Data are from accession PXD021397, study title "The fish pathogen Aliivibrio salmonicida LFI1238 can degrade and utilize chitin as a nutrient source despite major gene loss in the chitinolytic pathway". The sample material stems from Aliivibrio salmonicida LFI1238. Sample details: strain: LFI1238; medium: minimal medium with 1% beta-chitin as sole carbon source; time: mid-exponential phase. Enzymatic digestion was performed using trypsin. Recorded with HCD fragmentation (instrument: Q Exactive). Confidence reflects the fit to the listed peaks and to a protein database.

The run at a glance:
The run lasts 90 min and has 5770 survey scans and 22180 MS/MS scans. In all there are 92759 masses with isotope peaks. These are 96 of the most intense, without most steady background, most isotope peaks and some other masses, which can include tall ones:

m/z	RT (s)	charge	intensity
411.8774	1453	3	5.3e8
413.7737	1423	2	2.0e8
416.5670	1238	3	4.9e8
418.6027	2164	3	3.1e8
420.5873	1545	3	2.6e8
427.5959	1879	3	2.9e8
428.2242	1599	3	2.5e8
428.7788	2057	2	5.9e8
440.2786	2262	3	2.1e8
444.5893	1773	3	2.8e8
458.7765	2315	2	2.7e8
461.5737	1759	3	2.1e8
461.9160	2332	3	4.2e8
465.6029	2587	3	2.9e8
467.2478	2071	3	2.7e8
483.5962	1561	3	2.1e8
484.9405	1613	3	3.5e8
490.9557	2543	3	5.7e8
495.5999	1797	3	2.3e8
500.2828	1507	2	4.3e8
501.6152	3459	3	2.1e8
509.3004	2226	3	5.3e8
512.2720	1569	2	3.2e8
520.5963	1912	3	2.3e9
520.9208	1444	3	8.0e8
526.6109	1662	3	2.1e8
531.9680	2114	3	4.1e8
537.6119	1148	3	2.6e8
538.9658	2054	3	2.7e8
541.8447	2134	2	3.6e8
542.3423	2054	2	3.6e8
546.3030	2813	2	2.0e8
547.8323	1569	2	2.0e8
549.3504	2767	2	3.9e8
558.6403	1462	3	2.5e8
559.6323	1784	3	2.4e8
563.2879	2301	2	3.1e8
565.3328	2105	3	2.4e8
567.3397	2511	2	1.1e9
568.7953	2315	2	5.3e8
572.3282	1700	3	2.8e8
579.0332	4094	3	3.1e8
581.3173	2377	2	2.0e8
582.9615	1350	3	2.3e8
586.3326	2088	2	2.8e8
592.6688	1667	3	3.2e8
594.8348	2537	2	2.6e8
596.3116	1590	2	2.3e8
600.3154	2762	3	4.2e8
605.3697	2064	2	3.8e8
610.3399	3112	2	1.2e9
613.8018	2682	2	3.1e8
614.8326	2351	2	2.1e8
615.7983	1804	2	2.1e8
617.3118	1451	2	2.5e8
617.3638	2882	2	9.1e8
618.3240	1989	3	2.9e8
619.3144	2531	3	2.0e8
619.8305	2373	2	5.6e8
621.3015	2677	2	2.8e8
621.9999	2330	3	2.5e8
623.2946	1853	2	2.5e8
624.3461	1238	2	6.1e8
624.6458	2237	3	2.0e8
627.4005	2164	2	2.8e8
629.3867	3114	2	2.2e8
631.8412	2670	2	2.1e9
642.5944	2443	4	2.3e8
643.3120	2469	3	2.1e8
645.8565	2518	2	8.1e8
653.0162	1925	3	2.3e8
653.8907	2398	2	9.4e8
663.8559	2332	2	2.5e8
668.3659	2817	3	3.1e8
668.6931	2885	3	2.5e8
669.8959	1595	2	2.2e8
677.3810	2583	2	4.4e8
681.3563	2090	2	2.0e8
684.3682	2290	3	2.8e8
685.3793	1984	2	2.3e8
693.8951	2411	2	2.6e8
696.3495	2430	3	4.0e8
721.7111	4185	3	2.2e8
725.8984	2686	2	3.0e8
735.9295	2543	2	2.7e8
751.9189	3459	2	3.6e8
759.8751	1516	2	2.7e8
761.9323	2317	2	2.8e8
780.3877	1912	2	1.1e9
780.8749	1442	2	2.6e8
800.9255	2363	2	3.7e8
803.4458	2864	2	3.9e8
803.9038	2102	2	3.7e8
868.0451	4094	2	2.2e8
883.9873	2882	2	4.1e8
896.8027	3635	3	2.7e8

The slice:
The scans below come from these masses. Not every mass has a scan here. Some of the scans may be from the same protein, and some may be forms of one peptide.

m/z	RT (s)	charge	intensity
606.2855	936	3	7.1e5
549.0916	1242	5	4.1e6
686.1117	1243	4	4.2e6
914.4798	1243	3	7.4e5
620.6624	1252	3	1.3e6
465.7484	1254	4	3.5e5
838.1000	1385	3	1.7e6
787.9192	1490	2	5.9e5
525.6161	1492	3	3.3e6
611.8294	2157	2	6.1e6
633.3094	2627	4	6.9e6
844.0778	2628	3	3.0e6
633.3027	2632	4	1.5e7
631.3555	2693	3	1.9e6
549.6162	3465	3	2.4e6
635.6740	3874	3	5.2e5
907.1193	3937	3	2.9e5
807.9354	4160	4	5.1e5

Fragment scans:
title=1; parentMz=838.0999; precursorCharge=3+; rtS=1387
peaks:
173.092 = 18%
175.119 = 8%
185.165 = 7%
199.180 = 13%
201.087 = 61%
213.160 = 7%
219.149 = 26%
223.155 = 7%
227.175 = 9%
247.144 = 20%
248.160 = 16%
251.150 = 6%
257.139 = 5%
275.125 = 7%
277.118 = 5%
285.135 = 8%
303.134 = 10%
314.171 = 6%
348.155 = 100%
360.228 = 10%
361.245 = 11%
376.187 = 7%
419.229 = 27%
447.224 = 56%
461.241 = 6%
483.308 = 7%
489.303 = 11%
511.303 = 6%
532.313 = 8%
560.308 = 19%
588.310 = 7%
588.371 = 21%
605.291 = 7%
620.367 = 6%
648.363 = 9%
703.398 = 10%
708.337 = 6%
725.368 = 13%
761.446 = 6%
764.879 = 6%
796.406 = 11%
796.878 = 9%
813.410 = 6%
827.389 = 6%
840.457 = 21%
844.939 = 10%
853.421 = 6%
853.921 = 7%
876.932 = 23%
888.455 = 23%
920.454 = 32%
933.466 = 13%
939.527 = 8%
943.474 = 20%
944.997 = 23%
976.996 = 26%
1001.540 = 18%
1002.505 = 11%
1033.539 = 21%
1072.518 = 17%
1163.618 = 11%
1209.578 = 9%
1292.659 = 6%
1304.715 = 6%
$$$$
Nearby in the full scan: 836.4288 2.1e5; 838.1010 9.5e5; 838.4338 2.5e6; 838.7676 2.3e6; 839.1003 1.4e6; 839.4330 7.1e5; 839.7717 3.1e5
Ion assignments: 173.092 a2; 185.165 int. VI-CO; 201.087 b2; 213.160 int. VI; 219.149 int. FV-CO; 247.144 int. FV; 248.160 y2; 277.118 int. EF; 348.155 b3; 360.228 int. FVI; 361.245 y3; 376.187 int. EFV; 419.229 a4; 447.224 b4; 489.303 y4; 532.313 a5; 560.308 b5; 588.371 y5; 703.398 y6; 840.457 y7; 844.939 y16-CH4SO^2; 876.932 y16^2; 888.455 y17-CH4SO^2; 920.454 y17^2; 939.527 y8; 944.997 y18-CH4SO^2; 976.996 y18^2; 1001.540 y19-CH4SO^2; 1033.539 y19^2; 1163.618 y10; 1292.659 y11
Interpretation: AEFVIISGAGM[+15.9949]KESHVHDVQITK
Confidence: 0.99
From: Inosine-5'-monophosphate dehydrogenase (guaB, B6EGZ5)
Likely interfering peptide: LLFHHIVTSANAHEFAHNGIER/3 at m/z 838.43, with 175.119 y1; 227.175 b2; 511.303 b4; 588.310 y5; 648.363 b5; 725.368 y6; 761.446 b6; 796.406 y7; 943.474 y8; 1072.518 y9; 1209.578 y10; 1304.715 b12

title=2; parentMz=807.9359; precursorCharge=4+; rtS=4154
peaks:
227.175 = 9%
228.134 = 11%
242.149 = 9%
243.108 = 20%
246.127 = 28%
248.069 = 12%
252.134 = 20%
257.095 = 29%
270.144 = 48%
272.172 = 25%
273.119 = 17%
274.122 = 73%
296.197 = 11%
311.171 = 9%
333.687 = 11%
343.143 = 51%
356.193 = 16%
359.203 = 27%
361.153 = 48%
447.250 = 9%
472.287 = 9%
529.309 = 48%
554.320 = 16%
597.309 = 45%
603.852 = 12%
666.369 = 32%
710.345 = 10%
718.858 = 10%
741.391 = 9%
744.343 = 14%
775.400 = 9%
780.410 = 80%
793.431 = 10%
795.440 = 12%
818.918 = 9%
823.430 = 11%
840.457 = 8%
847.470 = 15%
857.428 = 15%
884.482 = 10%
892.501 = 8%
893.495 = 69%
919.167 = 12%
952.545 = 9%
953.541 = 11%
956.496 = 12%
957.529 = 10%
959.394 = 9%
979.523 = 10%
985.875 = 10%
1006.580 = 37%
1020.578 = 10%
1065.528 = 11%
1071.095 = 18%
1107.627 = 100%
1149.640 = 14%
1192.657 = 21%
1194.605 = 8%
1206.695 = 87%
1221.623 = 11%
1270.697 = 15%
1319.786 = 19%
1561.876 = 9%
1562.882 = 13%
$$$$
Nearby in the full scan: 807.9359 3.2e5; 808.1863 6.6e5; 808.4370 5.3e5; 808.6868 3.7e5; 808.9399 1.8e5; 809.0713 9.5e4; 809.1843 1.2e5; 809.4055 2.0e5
Ion assignments: 227.175 int. LL; 228.134 y4-NH3^2; 242.149 int. QI; 243.108 int. NQ; 246.127 a2; 248.069 int. C[+57.0215]S; 272.172 y2; 273.119 int. SQG; 274.122 b2; 333.687 y6^2; 343.143 b3-H2O; 356.193 int. LNQ; 359.203 y3; 361.153 b3; 447.250 y8^2; 472.287 y4; 529.309 y5; 554.320 y10^2; 603.852 y11^2; 666.369 y6; 780.410 y7; 795.440 y22^3; 847.470 y24^3; 893.495 y8; 919.167 y26^3; 985.875 y28^3; 1006.580 y9; 1020.578 y18^2; 1071.095 y19^2; 1107.627 y10; 1192.657 y22^2; 1206.695 y11; 1270.697 y24^2; 1319.786 y12; 1561.876 y14; 1562.882 y14 iso1
Interpretation: LC[+57.0215]SLSQGVSGVTHDLLNQIVTLINHGISPR
Confidence: 0.99
From: tyrosine ammonia-lyase (VSAL_I2097, B6EI44)
Likely interfering peptide: GAALTTFISLAGSYLVLM[+15.9949]PNNPR/3 at m/z 808.10, with 597.309 y5; 744.343 y6; 857.428 y7; 956.496 y8

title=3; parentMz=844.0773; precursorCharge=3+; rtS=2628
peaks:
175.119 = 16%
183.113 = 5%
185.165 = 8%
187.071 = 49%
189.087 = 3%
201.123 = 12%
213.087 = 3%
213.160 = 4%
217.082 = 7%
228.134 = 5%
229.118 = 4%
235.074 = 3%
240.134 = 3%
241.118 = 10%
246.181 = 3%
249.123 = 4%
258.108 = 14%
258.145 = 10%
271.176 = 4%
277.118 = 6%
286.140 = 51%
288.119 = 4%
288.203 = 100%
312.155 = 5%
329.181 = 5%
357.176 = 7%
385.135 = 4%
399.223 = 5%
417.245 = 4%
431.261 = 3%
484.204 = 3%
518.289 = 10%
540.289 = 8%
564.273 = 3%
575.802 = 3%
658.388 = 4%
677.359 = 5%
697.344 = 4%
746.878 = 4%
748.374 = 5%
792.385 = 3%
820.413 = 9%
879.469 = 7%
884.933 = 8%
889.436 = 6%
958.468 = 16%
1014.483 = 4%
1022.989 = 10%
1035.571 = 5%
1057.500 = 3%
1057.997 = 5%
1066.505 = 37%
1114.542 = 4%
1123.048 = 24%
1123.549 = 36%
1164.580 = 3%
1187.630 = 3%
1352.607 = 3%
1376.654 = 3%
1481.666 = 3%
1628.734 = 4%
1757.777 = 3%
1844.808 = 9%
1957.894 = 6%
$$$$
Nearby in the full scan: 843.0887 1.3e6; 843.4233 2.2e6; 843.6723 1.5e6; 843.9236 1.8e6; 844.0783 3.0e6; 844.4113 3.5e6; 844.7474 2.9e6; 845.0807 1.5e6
Ion assignments: 175.119 y1; 183.113 int. LS-H2O; 185.165 int. VL-CO; 187.071 b2; 189.087 int. SE-CO; 201.123 int. LS; 213.160 int. VL; 217.082 int. SE; 229.118 int. DL; 249.123 int. EF-CO; 258.145 a3; 271.176 y2-NH3; 277.118 int. EF; 286.140 b3; 288.203 y2; 399.223 b4; 518.289 y8^2; 540.289 y4; 575.802 y9^2; 697.344 y11^2; 746.878 y12^2; 820.413 y13^2; 879.469 y7; 884.933 y14^2; 958.468 y15^2; 1014.483 y16-NH3^2; 1022.989 y16^2; 1035.571 y8; 1057.500 y17-H2O^2; 1057.997 y17-NH3^2; 1066.505 y17^2; 1114.542 y18-NH3^2; 1123.048 y18^2; 1123.549 y18^2 iso1; 1376.654 y11-NH3
Interpretation: DAVLSEFEFVNEDRPLEHDLR
Confidence: 0.99
From: tyrosine ammonia-lyase (VSAL_I2097, B6EI44)

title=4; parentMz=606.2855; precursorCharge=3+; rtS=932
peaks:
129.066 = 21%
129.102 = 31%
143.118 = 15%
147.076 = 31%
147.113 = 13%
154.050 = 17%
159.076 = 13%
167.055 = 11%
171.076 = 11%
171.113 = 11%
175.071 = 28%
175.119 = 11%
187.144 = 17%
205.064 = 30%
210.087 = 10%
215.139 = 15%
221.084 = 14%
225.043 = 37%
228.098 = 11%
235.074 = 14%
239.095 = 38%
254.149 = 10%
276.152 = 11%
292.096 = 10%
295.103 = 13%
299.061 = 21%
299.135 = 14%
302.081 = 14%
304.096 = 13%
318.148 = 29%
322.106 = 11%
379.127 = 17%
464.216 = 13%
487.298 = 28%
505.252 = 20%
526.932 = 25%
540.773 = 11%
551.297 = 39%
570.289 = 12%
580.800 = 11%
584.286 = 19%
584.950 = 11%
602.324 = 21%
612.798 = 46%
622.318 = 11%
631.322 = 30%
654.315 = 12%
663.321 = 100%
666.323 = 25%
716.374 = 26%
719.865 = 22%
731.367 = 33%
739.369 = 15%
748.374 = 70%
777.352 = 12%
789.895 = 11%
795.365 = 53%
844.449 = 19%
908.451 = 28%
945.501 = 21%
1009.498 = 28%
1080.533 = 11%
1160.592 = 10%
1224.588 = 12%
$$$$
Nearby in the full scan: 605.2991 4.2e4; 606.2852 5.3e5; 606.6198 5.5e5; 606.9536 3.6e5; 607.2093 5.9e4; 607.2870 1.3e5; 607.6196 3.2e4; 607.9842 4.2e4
Ion assignments: 129.102 y1-H2O; 143.118 int. GL-CO; 147.076 a2; 147.113 y1; 159.076 int. TG; 171.113 int. GL; 175.071 b2; 187.144 int. LT-CO; 205.064 int. M[+15.9949]G; 215.139 int. LT; 235.074 int. SM[+15.9949]; 276.152 y4^2; 292.096 int. SM[+15.9949]G; 304.096 b3-H2O; 318.148 int. M[+15.9949]GL; 322.106 b3; 379.127 b4; 487.298 y4-CH4SO; 505.252 y8^2; 540.773 y9^2; 551.297 y4; 580.800 y11-CH4SO^2; 584.286 y10^2; 584.950 prec-CH4SO^3; 602.324 y5-CH4SO; 612.798 y11^2; 631.322 y12-CH4SO^2; 654.315 y12-H2O^2; 663.321 y12^2; 666.323 y5; 716.374 y14-CH4SO^2; 719.865 y13^2; 731.367 y6-CH4SO; 739.369 y14-H2O^2; 748.374 y14^2; 777.352 y6-H2O; 795.365 y6; 844.449 y7-CH4SO; 908.451 y7; 945.501 y8-CH4SO; 1009.498 y8; 1080.533 y9; 1160.592 y11-CH4SO; 1224.588 y11
Interpretation: SSM[+15.9949]GLTGSATIEDM[+15.9949]RTK
Confidence: 0.99
From: Inosine-5'-monophosphate dehydrogenase (guaB, B6EGZ5)

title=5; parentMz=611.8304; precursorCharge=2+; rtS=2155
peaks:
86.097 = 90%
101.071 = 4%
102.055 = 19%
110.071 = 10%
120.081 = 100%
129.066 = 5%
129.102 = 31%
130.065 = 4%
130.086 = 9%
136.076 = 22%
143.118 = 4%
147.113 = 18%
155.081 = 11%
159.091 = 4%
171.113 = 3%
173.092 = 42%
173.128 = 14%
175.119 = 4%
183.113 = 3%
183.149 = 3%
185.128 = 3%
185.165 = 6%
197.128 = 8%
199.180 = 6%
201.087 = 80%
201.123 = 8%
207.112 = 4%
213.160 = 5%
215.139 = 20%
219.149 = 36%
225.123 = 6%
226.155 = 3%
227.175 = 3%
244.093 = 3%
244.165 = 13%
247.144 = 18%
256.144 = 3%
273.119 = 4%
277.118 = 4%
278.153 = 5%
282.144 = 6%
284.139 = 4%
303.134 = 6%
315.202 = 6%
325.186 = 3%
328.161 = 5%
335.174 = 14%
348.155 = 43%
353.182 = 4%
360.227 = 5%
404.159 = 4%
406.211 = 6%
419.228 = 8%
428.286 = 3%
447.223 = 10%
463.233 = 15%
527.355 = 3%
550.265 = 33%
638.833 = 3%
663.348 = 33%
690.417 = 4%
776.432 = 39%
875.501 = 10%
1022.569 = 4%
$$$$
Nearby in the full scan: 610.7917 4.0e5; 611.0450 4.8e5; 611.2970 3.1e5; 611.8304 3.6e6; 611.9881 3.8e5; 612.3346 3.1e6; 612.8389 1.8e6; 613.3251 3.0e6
Against scan 1, this peptide measures about 1289.63 Da lighter. Recurring here: scan 1's b2, b3 and b4.
Ion assignments: 86.097 imm. L/I; 101.071 int. GA-CO; 102.055 imm. E; 120.081 imm. F; 129.066 int. GA; 129.102 y1-H2O; 130.086 y1-NH3; 147.113 y1; 173.092 a2; 173.128 int. IS-CO; 183.113 int. IS-H2O; 185.165 int. VI-CO; 199.180 int. II-CO; 201.087 b2; 201.123 int. IS; 213.160 int. VI; 219.149 int. FV-CO; 227.175 int. II; 247.144 int. FV; 273.119 int. SGAG; 277.118 int. EF; 278.153 y2; 335.174 y3; 348.155 b3; 360.227 int. FVI; 406.211 y4; 419.228 a4; 447.223 b4; 463.233 y5; 550.265 y6; 663.348 y7; 776.432 y8; 875.501 y9; 1022.569 y10
Interpretation: AEFVIISGAGMK
Confidence: 0.99
From: Inosine-5'-monophosphate dehydrogenase (guaB, B6EGZ5)
Likely interfering peptide: EIGAYYVLAPK/2 at m/z 612.34, with 244.165 y2; 315.202 y3; 428.286 y4; 527.355 y5; 690.417 y6

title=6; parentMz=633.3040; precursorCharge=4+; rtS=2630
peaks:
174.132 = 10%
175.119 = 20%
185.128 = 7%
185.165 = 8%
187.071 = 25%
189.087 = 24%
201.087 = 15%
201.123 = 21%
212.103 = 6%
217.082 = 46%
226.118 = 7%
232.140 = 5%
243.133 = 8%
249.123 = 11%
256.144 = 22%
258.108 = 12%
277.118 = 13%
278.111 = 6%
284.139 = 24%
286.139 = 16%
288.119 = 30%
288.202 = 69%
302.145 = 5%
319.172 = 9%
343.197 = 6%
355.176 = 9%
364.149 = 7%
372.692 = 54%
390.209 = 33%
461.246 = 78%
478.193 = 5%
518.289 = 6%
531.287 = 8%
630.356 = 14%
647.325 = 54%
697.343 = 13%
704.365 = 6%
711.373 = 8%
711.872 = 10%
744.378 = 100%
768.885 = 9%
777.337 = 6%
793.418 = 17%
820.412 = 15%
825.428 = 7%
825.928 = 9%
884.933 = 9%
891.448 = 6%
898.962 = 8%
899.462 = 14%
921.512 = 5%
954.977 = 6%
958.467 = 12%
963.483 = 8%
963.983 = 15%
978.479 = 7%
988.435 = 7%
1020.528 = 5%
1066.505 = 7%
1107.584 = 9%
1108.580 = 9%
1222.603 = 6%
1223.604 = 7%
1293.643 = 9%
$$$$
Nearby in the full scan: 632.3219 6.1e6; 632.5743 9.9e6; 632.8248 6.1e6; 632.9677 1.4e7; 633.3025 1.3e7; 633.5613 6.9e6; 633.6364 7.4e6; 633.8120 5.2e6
The same neutral mass as scan 3, at another charge and at about the same time. Recurring here: that scan's y1, y2, y8^2, y11^2, y13^2, y14^2, y15^2 and y17^2.
Ion assignments: 175.119 y1; 187.071 b2; 286.139 b3; 288.202 y2; 518.289 y8^2; 697.343 y11^2; 820.412 y13^2; 884.933 y14^2; 958.467 y15^2; 1066.505 y17^2
Interpretation: DAVLSEFEFVNEDRPLEHDLR
Confidence: 0.90
From: tyrosine ammonia-lyase (VSAL_I2097, B6EI44)

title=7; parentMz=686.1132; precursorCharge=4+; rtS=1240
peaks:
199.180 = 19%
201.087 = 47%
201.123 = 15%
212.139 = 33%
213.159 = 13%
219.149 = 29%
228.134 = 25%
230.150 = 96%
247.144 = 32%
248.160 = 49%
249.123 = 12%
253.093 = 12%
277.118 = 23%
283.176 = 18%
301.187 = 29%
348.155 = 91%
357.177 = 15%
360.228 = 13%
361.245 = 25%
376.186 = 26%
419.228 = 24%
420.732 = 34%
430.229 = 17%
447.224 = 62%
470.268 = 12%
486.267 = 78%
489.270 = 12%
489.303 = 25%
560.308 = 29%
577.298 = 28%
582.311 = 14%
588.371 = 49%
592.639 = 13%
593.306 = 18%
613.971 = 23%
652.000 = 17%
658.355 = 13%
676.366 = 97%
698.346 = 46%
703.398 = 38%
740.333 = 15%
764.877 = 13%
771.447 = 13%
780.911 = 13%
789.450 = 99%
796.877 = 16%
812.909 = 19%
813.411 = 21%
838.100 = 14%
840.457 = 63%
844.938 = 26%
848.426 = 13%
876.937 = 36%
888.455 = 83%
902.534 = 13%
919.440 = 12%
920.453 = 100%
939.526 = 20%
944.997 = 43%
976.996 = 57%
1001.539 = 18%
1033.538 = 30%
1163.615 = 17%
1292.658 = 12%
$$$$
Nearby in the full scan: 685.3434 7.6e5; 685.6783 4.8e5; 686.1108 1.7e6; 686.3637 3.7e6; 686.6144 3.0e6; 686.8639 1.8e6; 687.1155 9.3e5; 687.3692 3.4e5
Against scan 1, the neutral mass is about 229.15 Da heavier. The peaks in common include scan 1's y7, y8, y10, y11, y16^2, y17^2, y18^2 and y19^2. Moved by the same mass: scan 1's b2 to 430.229 (b4 here), b3 to 577.298 (b5 here), b4 to 676.366 (b6 here), b5 to 789.450 (b7 here).
Ion assignments: 201.087 int. AE; 201.123 int. IS; 212.139 b2-H2O; 213.159 int. VI; 219.149 int. FV-CO; 228.134 int. VQ; 230.150 b2; 247.144 int. FV; 248.160 y2; 249.123 int. EF-CO; 253.093 int. HD; 277.118 int. EF; 283.176 b3-H2O; 301.187 b3; 348.155 int. AEF; 360.228 int. FVI; 361.245 y3; 376.186 int. EFV; 420.732 y7^2; 430.229 b4; 447.224 int. AEFV; 470.268 y8^2; 489.270 int. EFVI; 489.303 y4; 577.298 b5; 582.311 y10^2; 588.371 y5; 613.971 y17^3; 658.355 b6-H2O; 676.366 b6; 703.398 y6; 771.447 b7-H2O; 780.911 b15-H2O^2; 789.450 b7; 812.909 y14^2; 813.411 y14^2 iso1; 838.100 y23^3; 840.457 y7; 844.938 y16-CH4SO^2; 848.426 y15^2; 876.937 y16^2; 888.455 y17-CH4SO^2; 902.534 b8; 920.453 y17^2; 939.526 y8; 944.997 y18-CH4SO^2; 976.996 y18^2; 1001.539 y19-CH4SO^2; 1033.538 y19^2; 1163.615 y10; 1292.658 y11
Interpretation: TKAEFVIISGAGM[+15.9949]KESHVHDVQITK
Confidence: 0.99
From: Inosine-5'-monophosphate dehydrogenase (guaB, B6EGZ5)

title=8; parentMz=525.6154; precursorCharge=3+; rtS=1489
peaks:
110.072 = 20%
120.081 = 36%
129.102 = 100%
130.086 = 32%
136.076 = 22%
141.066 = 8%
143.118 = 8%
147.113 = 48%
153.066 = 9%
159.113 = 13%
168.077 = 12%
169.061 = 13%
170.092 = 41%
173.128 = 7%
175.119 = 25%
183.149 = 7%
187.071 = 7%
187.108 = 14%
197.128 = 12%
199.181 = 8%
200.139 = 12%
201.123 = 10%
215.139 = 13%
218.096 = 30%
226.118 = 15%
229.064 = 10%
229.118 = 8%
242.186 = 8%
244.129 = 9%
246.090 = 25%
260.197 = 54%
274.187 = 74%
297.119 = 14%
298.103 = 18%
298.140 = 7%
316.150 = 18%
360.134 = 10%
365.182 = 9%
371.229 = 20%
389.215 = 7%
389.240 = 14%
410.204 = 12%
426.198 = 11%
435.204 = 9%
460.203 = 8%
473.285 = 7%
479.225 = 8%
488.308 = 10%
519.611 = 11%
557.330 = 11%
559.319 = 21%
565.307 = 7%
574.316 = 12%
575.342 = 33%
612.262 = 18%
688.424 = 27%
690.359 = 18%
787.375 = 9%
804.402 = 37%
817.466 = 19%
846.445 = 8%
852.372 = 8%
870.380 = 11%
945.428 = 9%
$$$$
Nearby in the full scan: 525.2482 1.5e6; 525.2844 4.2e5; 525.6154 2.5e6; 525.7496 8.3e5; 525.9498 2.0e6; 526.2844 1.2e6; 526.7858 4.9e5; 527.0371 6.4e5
Ion assignments: 129.102 y1-H2O; 130.086 y1-NH3; 147.113 y1; 168.077 b2-H2O; 169.061 b2-NH3; 242.186 y2-H2O; 260.197 y2; 297.119 b3-H2O; 298.103 b3-NH3; 298.140 int. LSD-H2O; 316.150 int. LSD; 371.229 y3-H2O; 389.240 y3; 410.204 b4-H2O; 435.204 b8-H2O^2; 460.203 int. SDKE; 473.285 y8^2; 488.308 y4; 519.611 prec-H2O^3; 557.330 y5-H2O; 565.307 y10-H2O^2; 574.316 y10^2; 575.342 y5; 612.262 b6-H2O; 688.424 y6; 817.466 y7; 870.380 b8-NH3
Interpretation: QGELSDKELSVELK
Confidence: 0.99
From: tyrosine ammonia-lyase (VSAL_I2097, B6EI44)
Likely interfering peptide: NMNMGIDVR/2 at m/z 525.25, with 175.119 y1; 246.090 b2; 274.187 y2; 360.134 b3; 389.215 y3; 559.319 y5; 690.359 y6; 804.402 y7

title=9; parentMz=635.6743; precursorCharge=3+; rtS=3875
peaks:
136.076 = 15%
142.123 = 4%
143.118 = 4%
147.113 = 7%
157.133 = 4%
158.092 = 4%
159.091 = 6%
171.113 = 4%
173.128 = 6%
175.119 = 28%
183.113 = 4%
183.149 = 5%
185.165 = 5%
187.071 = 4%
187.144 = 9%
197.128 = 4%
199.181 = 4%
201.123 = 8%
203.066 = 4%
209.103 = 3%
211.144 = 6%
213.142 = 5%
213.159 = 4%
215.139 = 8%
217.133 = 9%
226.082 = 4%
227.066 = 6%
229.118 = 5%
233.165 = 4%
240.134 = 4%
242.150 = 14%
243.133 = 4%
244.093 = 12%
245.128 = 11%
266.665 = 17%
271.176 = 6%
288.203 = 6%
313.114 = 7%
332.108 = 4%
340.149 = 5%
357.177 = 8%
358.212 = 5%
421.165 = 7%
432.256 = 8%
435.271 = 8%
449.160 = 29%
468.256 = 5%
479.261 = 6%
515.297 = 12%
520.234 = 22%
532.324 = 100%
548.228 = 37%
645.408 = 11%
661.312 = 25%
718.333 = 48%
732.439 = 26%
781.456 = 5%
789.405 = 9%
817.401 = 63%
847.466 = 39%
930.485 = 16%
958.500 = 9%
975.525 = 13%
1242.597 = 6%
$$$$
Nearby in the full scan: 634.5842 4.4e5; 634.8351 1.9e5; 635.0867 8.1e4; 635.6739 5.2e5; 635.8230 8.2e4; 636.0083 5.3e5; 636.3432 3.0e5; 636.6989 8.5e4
Ion assignments: 143.118 int. IG-CO; 158.092 y1-NH3; 171.113 int. IG; 173.128 int. SL-CO; 175.119 y1; 183.113 int. SL-H2O; 183.149 int. LP-CO; 185.165 int. VI-CO; 201.123 int. SL; 203.066 int. DS; 211.144 int. LP; 213.159 int. VI; 217.133 int. PF-CO; 242.150 int. LQ; 244.093 int. QD; 245.128 int. PF; 266.665 y4^2; 271.176 y2-NH3; 288.203 y2; 357.177 int. LQD; 358.212 y6-NH3^2; 421.165 a4; 435.271 y3; 449.160 b4; 479.261 y8-H2O^2; 515.297 y4-NH3; 520.234 a5; 532.324 y4; 548.228 b5; 645.408 y5; 661.312 b6; 718.333 b7; 732.439 y6; 789.405 a8; 817.401 b8; 847.466 y7; 930.485 b9; 958.500 y8-NH3; 975.525 y8; 1242.597 b12-H2O
Interpretation: C[+39.9949]APHVIGVLQDSLPFLR
Confidence: 0.70
From: tyrosine ammonia-lyase (VSAL_I2097, B6EI44), if the peptide is right

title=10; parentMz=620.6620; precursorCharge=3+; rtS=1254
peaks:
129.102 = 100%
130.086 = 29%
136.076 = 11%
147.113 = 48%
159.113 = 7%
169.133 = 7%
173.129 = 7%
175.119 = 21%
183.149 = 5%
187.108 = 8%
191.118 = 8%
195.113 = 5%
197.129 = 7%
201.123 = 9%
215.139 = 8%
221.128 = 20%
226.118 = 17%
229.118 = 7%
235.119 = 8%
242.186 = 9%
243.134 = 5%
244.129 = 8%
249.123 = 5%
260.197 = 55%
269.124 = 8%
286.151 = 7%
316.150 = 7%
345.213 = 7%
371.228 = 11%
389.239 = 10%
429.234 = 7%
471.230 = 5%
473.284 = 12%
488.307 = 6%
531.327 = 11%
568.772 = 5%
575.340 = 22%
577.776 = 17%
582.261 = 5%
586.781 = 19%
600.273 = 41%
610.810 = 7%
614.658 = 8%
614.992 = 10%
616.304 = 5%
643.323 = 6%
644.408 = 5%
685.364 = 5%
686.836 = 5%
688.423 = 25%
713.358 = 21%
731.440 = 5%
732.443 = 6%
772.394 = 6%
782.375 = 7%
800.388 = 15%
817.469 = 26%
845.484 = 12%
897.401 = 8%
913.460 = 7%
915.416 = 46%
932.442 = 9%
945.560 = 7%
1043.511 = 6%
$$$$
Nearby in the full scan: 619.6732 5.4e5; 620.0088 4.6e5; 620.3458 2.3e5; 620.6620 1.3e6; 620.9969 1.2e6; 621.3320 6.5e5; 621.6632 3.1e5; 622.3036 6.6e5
Compared with scan 8, the neutral mass is about 285.14 Da heavier. The peaks in common include scan 8's y1, y2, y3, y4, y5, y6, y7 and y8^2.
Ion assignments: 129.102 y1-H2O; 130.086 y1-NH3; 147.113 y1; 159.113 int. SV-CO; 173.129 int. LS-CO; 187.108 int. SV; 201.123 int. LS; 215.139 int. EL-CO; 229.118 int. VE; 242.186 y2-H2O; 243.134 int. EL; 244.129 int. DK; 260.197 y2; 269.124 b2-NH3; 286.151 b2; 316.150 int. LSD; 371.228 y3-H2O; 389.239 y3; 429.234 int. ELSV; 471.230 b4; 473.284 y8^2; 488.307 y4; 575.340 y5; 577.776 b10-H2O^2; 582.261 b5-H2O; 586.781 b10^2; 600.273 b5; 614.658 prec-H2O^3; 614.992 prec-H2O^3 iso1; 643.323 b11^2; 685.364 a6; 686.836 b12^2; 688.423 y6; 713.358 b6; 772.394 a7; 782.375 b7-H2O; 800.388 b7; 817.469 y7; 897.401 b8-H2O; 915.416 b8; 945.560 y8; 1043.511 b9
Interpretation: ERQGELSDKELSVELK
Confidence: 0.99
From: tyrosine ammonia-lyase (VSAL_I2097, B6EI44)
Likely interfering peptide: TFQTHSPIVNSIEVKR/3 at m/z 619.34, with 175.119 y1; 249.123 b2; 531.327 y4; 644.408 y5; 731.440 y6; 845.484 y7

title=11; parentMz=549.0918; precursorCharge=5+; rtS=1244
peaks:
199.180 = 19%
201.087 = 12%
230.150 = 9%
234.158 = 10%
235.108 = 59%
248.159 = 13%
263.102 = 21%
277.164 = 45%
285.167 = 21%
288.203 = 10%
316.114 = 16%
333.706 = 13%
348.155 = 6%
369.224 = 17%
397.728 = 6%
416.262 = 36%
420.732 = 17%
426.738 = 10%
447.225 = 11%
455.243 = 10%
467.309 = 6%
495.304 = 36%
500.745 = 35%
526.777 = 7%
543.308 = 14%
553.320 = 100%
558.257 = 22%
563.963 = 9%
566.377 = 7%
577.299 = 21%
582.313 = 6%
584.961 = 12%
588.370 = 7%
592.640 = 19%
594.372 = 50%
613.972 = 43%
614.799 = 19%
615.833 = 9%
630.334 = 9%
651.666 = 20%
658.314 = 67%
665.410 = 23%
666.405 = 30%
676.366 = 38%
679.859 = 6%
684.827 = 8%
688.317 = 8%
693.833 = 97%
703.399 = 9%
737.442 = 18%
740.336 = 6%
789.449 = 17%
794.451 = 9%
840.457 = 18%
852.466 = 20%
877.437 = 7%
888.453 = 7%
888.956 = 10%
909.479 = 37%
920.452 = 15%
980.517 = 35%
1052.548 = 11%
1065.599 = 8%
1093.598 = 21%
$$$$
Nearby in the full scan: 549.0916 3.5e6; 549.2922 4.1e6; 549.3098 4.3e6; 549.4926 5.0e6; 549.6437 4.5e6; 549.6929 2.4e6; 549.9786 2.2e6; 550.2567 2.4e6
The same neutral mass as scan 7, in a different charge state and at about the same time. The peaks in common include scan 7's y2, y5, y6, y7, y7^2, y10^2, y17^2 and y17^3.
Ion assignments: 230.150 b2; 248.159 y2; 420.732 y7^2; 577.299 b5; 582.313 y10^2; 584.961 y16^3; 588.370 y5; 613.972 y17^3; 651.666 y18^3; 676.366 b6; 703.399 y6; 789.449 b7; 840.457 y7; 888.453 y17-CH4SO^2; 888.956 y17-CH4SO^2 iso1; 920.452 y17^2
Interpretation: TKAEFVIISGAGM[+15.9949]KESHVHDVQITK
Confidence: 0.90
From: Inosine-5'-monophosphate dehydrogenase (guaB, B6EGZ5)
Likely interfering peptide: RQPLVAEDAIHQIR/3 at m/z 549.31, with 285.167 b2; 288.203 y2; 416.262 y3; 495.304 b4; 553.320 y4; 594.372 b5; 665.410 b6; 666.405 y5; 737.442 y6; 794.451 b7; 852.466 y7; 909.479 b8; 980.517 b9; 1052.548 y9; 1093.598 b10

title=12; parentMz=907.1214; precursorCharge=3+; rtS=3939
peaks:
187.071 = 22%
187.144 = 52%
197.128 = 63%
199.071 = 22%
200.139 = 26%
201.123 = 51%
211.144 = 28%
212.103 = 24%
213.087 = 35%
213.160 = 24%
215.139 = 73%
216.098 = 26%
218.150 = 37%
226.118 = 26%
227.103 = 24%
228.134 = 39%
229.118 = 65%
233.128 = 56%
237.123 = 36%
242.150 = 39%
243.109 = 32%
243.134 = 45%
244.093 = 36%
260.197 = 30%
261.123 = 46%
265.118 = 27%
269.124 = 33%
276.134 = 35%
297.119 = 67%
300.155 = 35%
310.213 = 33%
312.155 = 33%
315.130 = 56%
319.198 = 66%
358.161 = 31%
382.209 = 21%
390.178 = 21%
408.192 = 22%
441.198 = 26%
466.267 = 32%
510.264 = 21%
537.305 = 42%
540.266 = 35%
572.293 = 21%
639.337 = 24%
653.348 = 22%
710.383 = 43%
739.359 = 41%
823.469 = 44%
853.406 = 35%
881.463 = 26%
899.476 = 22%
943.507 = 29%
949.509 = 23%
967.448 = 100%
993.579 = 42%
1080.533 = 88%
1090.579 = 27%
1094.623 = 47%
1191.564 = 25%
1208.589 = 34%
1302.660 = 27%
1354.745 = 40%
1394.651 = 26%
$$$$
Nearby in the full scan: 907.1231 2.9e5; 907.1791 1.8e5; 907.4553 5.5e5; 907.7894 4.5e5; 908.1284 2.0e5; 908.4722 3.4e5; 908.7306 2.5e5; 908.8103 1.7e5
Ion assignments: 187.144 a2; 197.128 b2-H2O; 200.139 y2-H2O; 201.123 y2-NH3; 215.139 b2; 218.150 y2; 243.109 int. ANG; 244.093 int. GAD; 310.213 b3-H2O; 315.130 int. DAQ; 319.198 y3; 358.161 int. IED; 466.267 y4; 537.305 y5; 572.293 b5; 653.348 b6-H2O; 739.359 y7; 853.406 y8; 881.463 b8-H2O; 899.476 b8; 967.448 y9; 1080.533 y10; 1191.564 y11-NH3; 1208.589 y11; 1394.651 y13
Interpretation: LTIEDVVEIANGADAQLNNSDAFTAK
Confidence: 0.99
From: tyrosine ammonia-lyase (VSAL_I2097, B6EI44)

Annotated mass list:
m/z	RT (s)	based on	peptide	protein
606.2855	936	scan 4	SSM[+15.9949]GLTGSATIEDM[+15.9949]RTK	guaB
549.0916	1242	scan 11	TKAEFVIISGAGM[+15.9949]KESHVHDVQITK	guaB
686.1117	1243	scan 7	TKAEFVIISGAGM[+15.9949]KESHVHDVQITK	guaB
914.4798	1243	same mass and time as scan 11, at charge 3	TKAEFVIISGAGM[+15.9949]KESHVHDVQITK	guaB
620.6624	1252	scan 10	ERQGELSDKELSVELK	tyrosine ammonia-lyase (B6EI44)
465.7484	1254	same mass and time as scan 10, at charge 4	ERQGELSDKELSVELK	tyrosine ammonia-lyase (B6EI44)
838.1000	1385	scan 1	AEFVIISGAGM[+15.9949]KESHVHDVQITK	guaB
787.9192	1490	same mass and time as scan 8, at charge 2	QGELSDKELSVELK	tyrosine ammonia-lyase (B6EI44)
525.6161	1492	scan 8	QGELSDKELSVELK	tyrosine ammonia-lyase (B6EI44)
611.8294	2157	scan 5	AEFVIISGAGMK	guaB
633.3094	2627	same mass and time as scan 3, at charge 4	DAVLSEFEFVNEDRPLEHDLR	tyrosine ammonia-lyase (B6EI44)
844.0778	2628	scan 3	DAVLSEFEFVNEDRPLEHDLR	tyrosine ammonia-lyase (B6EI44)
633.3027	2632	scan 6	DAVLSEFEFVNEDRPLEHDLR	tyrosine ammonia-lyase (B6EI44)
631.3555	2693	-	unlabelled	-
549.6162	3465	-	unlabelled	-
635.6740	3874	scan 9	C[+39.9949]APHVIGVLQDSLPFLR (uncertain)	tyrosine ammonia-lyase (B6EI44), if the peptide is right
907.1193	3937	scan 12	LTIEDVVEIANGADAQLNNSDAFTAK	tyrosine ammonia-lyase (B6EI44)
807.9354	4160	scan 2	LC[+57.0215]SLSQGVSGVTHDLLNQIVTLINHGISPR	tyrosine ammonia-lyase (B6EI44)

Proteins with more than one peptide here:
- Scans 1, 4, 5, 7 and 11: 4 peptides of Inosine-5'-monophosphate dehydrogenase (guaB, B6EGZ5). These scans cover residues 440-479 of its 487 residues.
- Scans 2, 3, 6, 8, 10 and 12: 5 peptides of tyrosine ammonia-lyase (VSAL_I2097, B6EI44). These scans cover residues 13-38, 108-137, 458-473 and 477-497 of its 511 residues. Scan 9 may belong here too.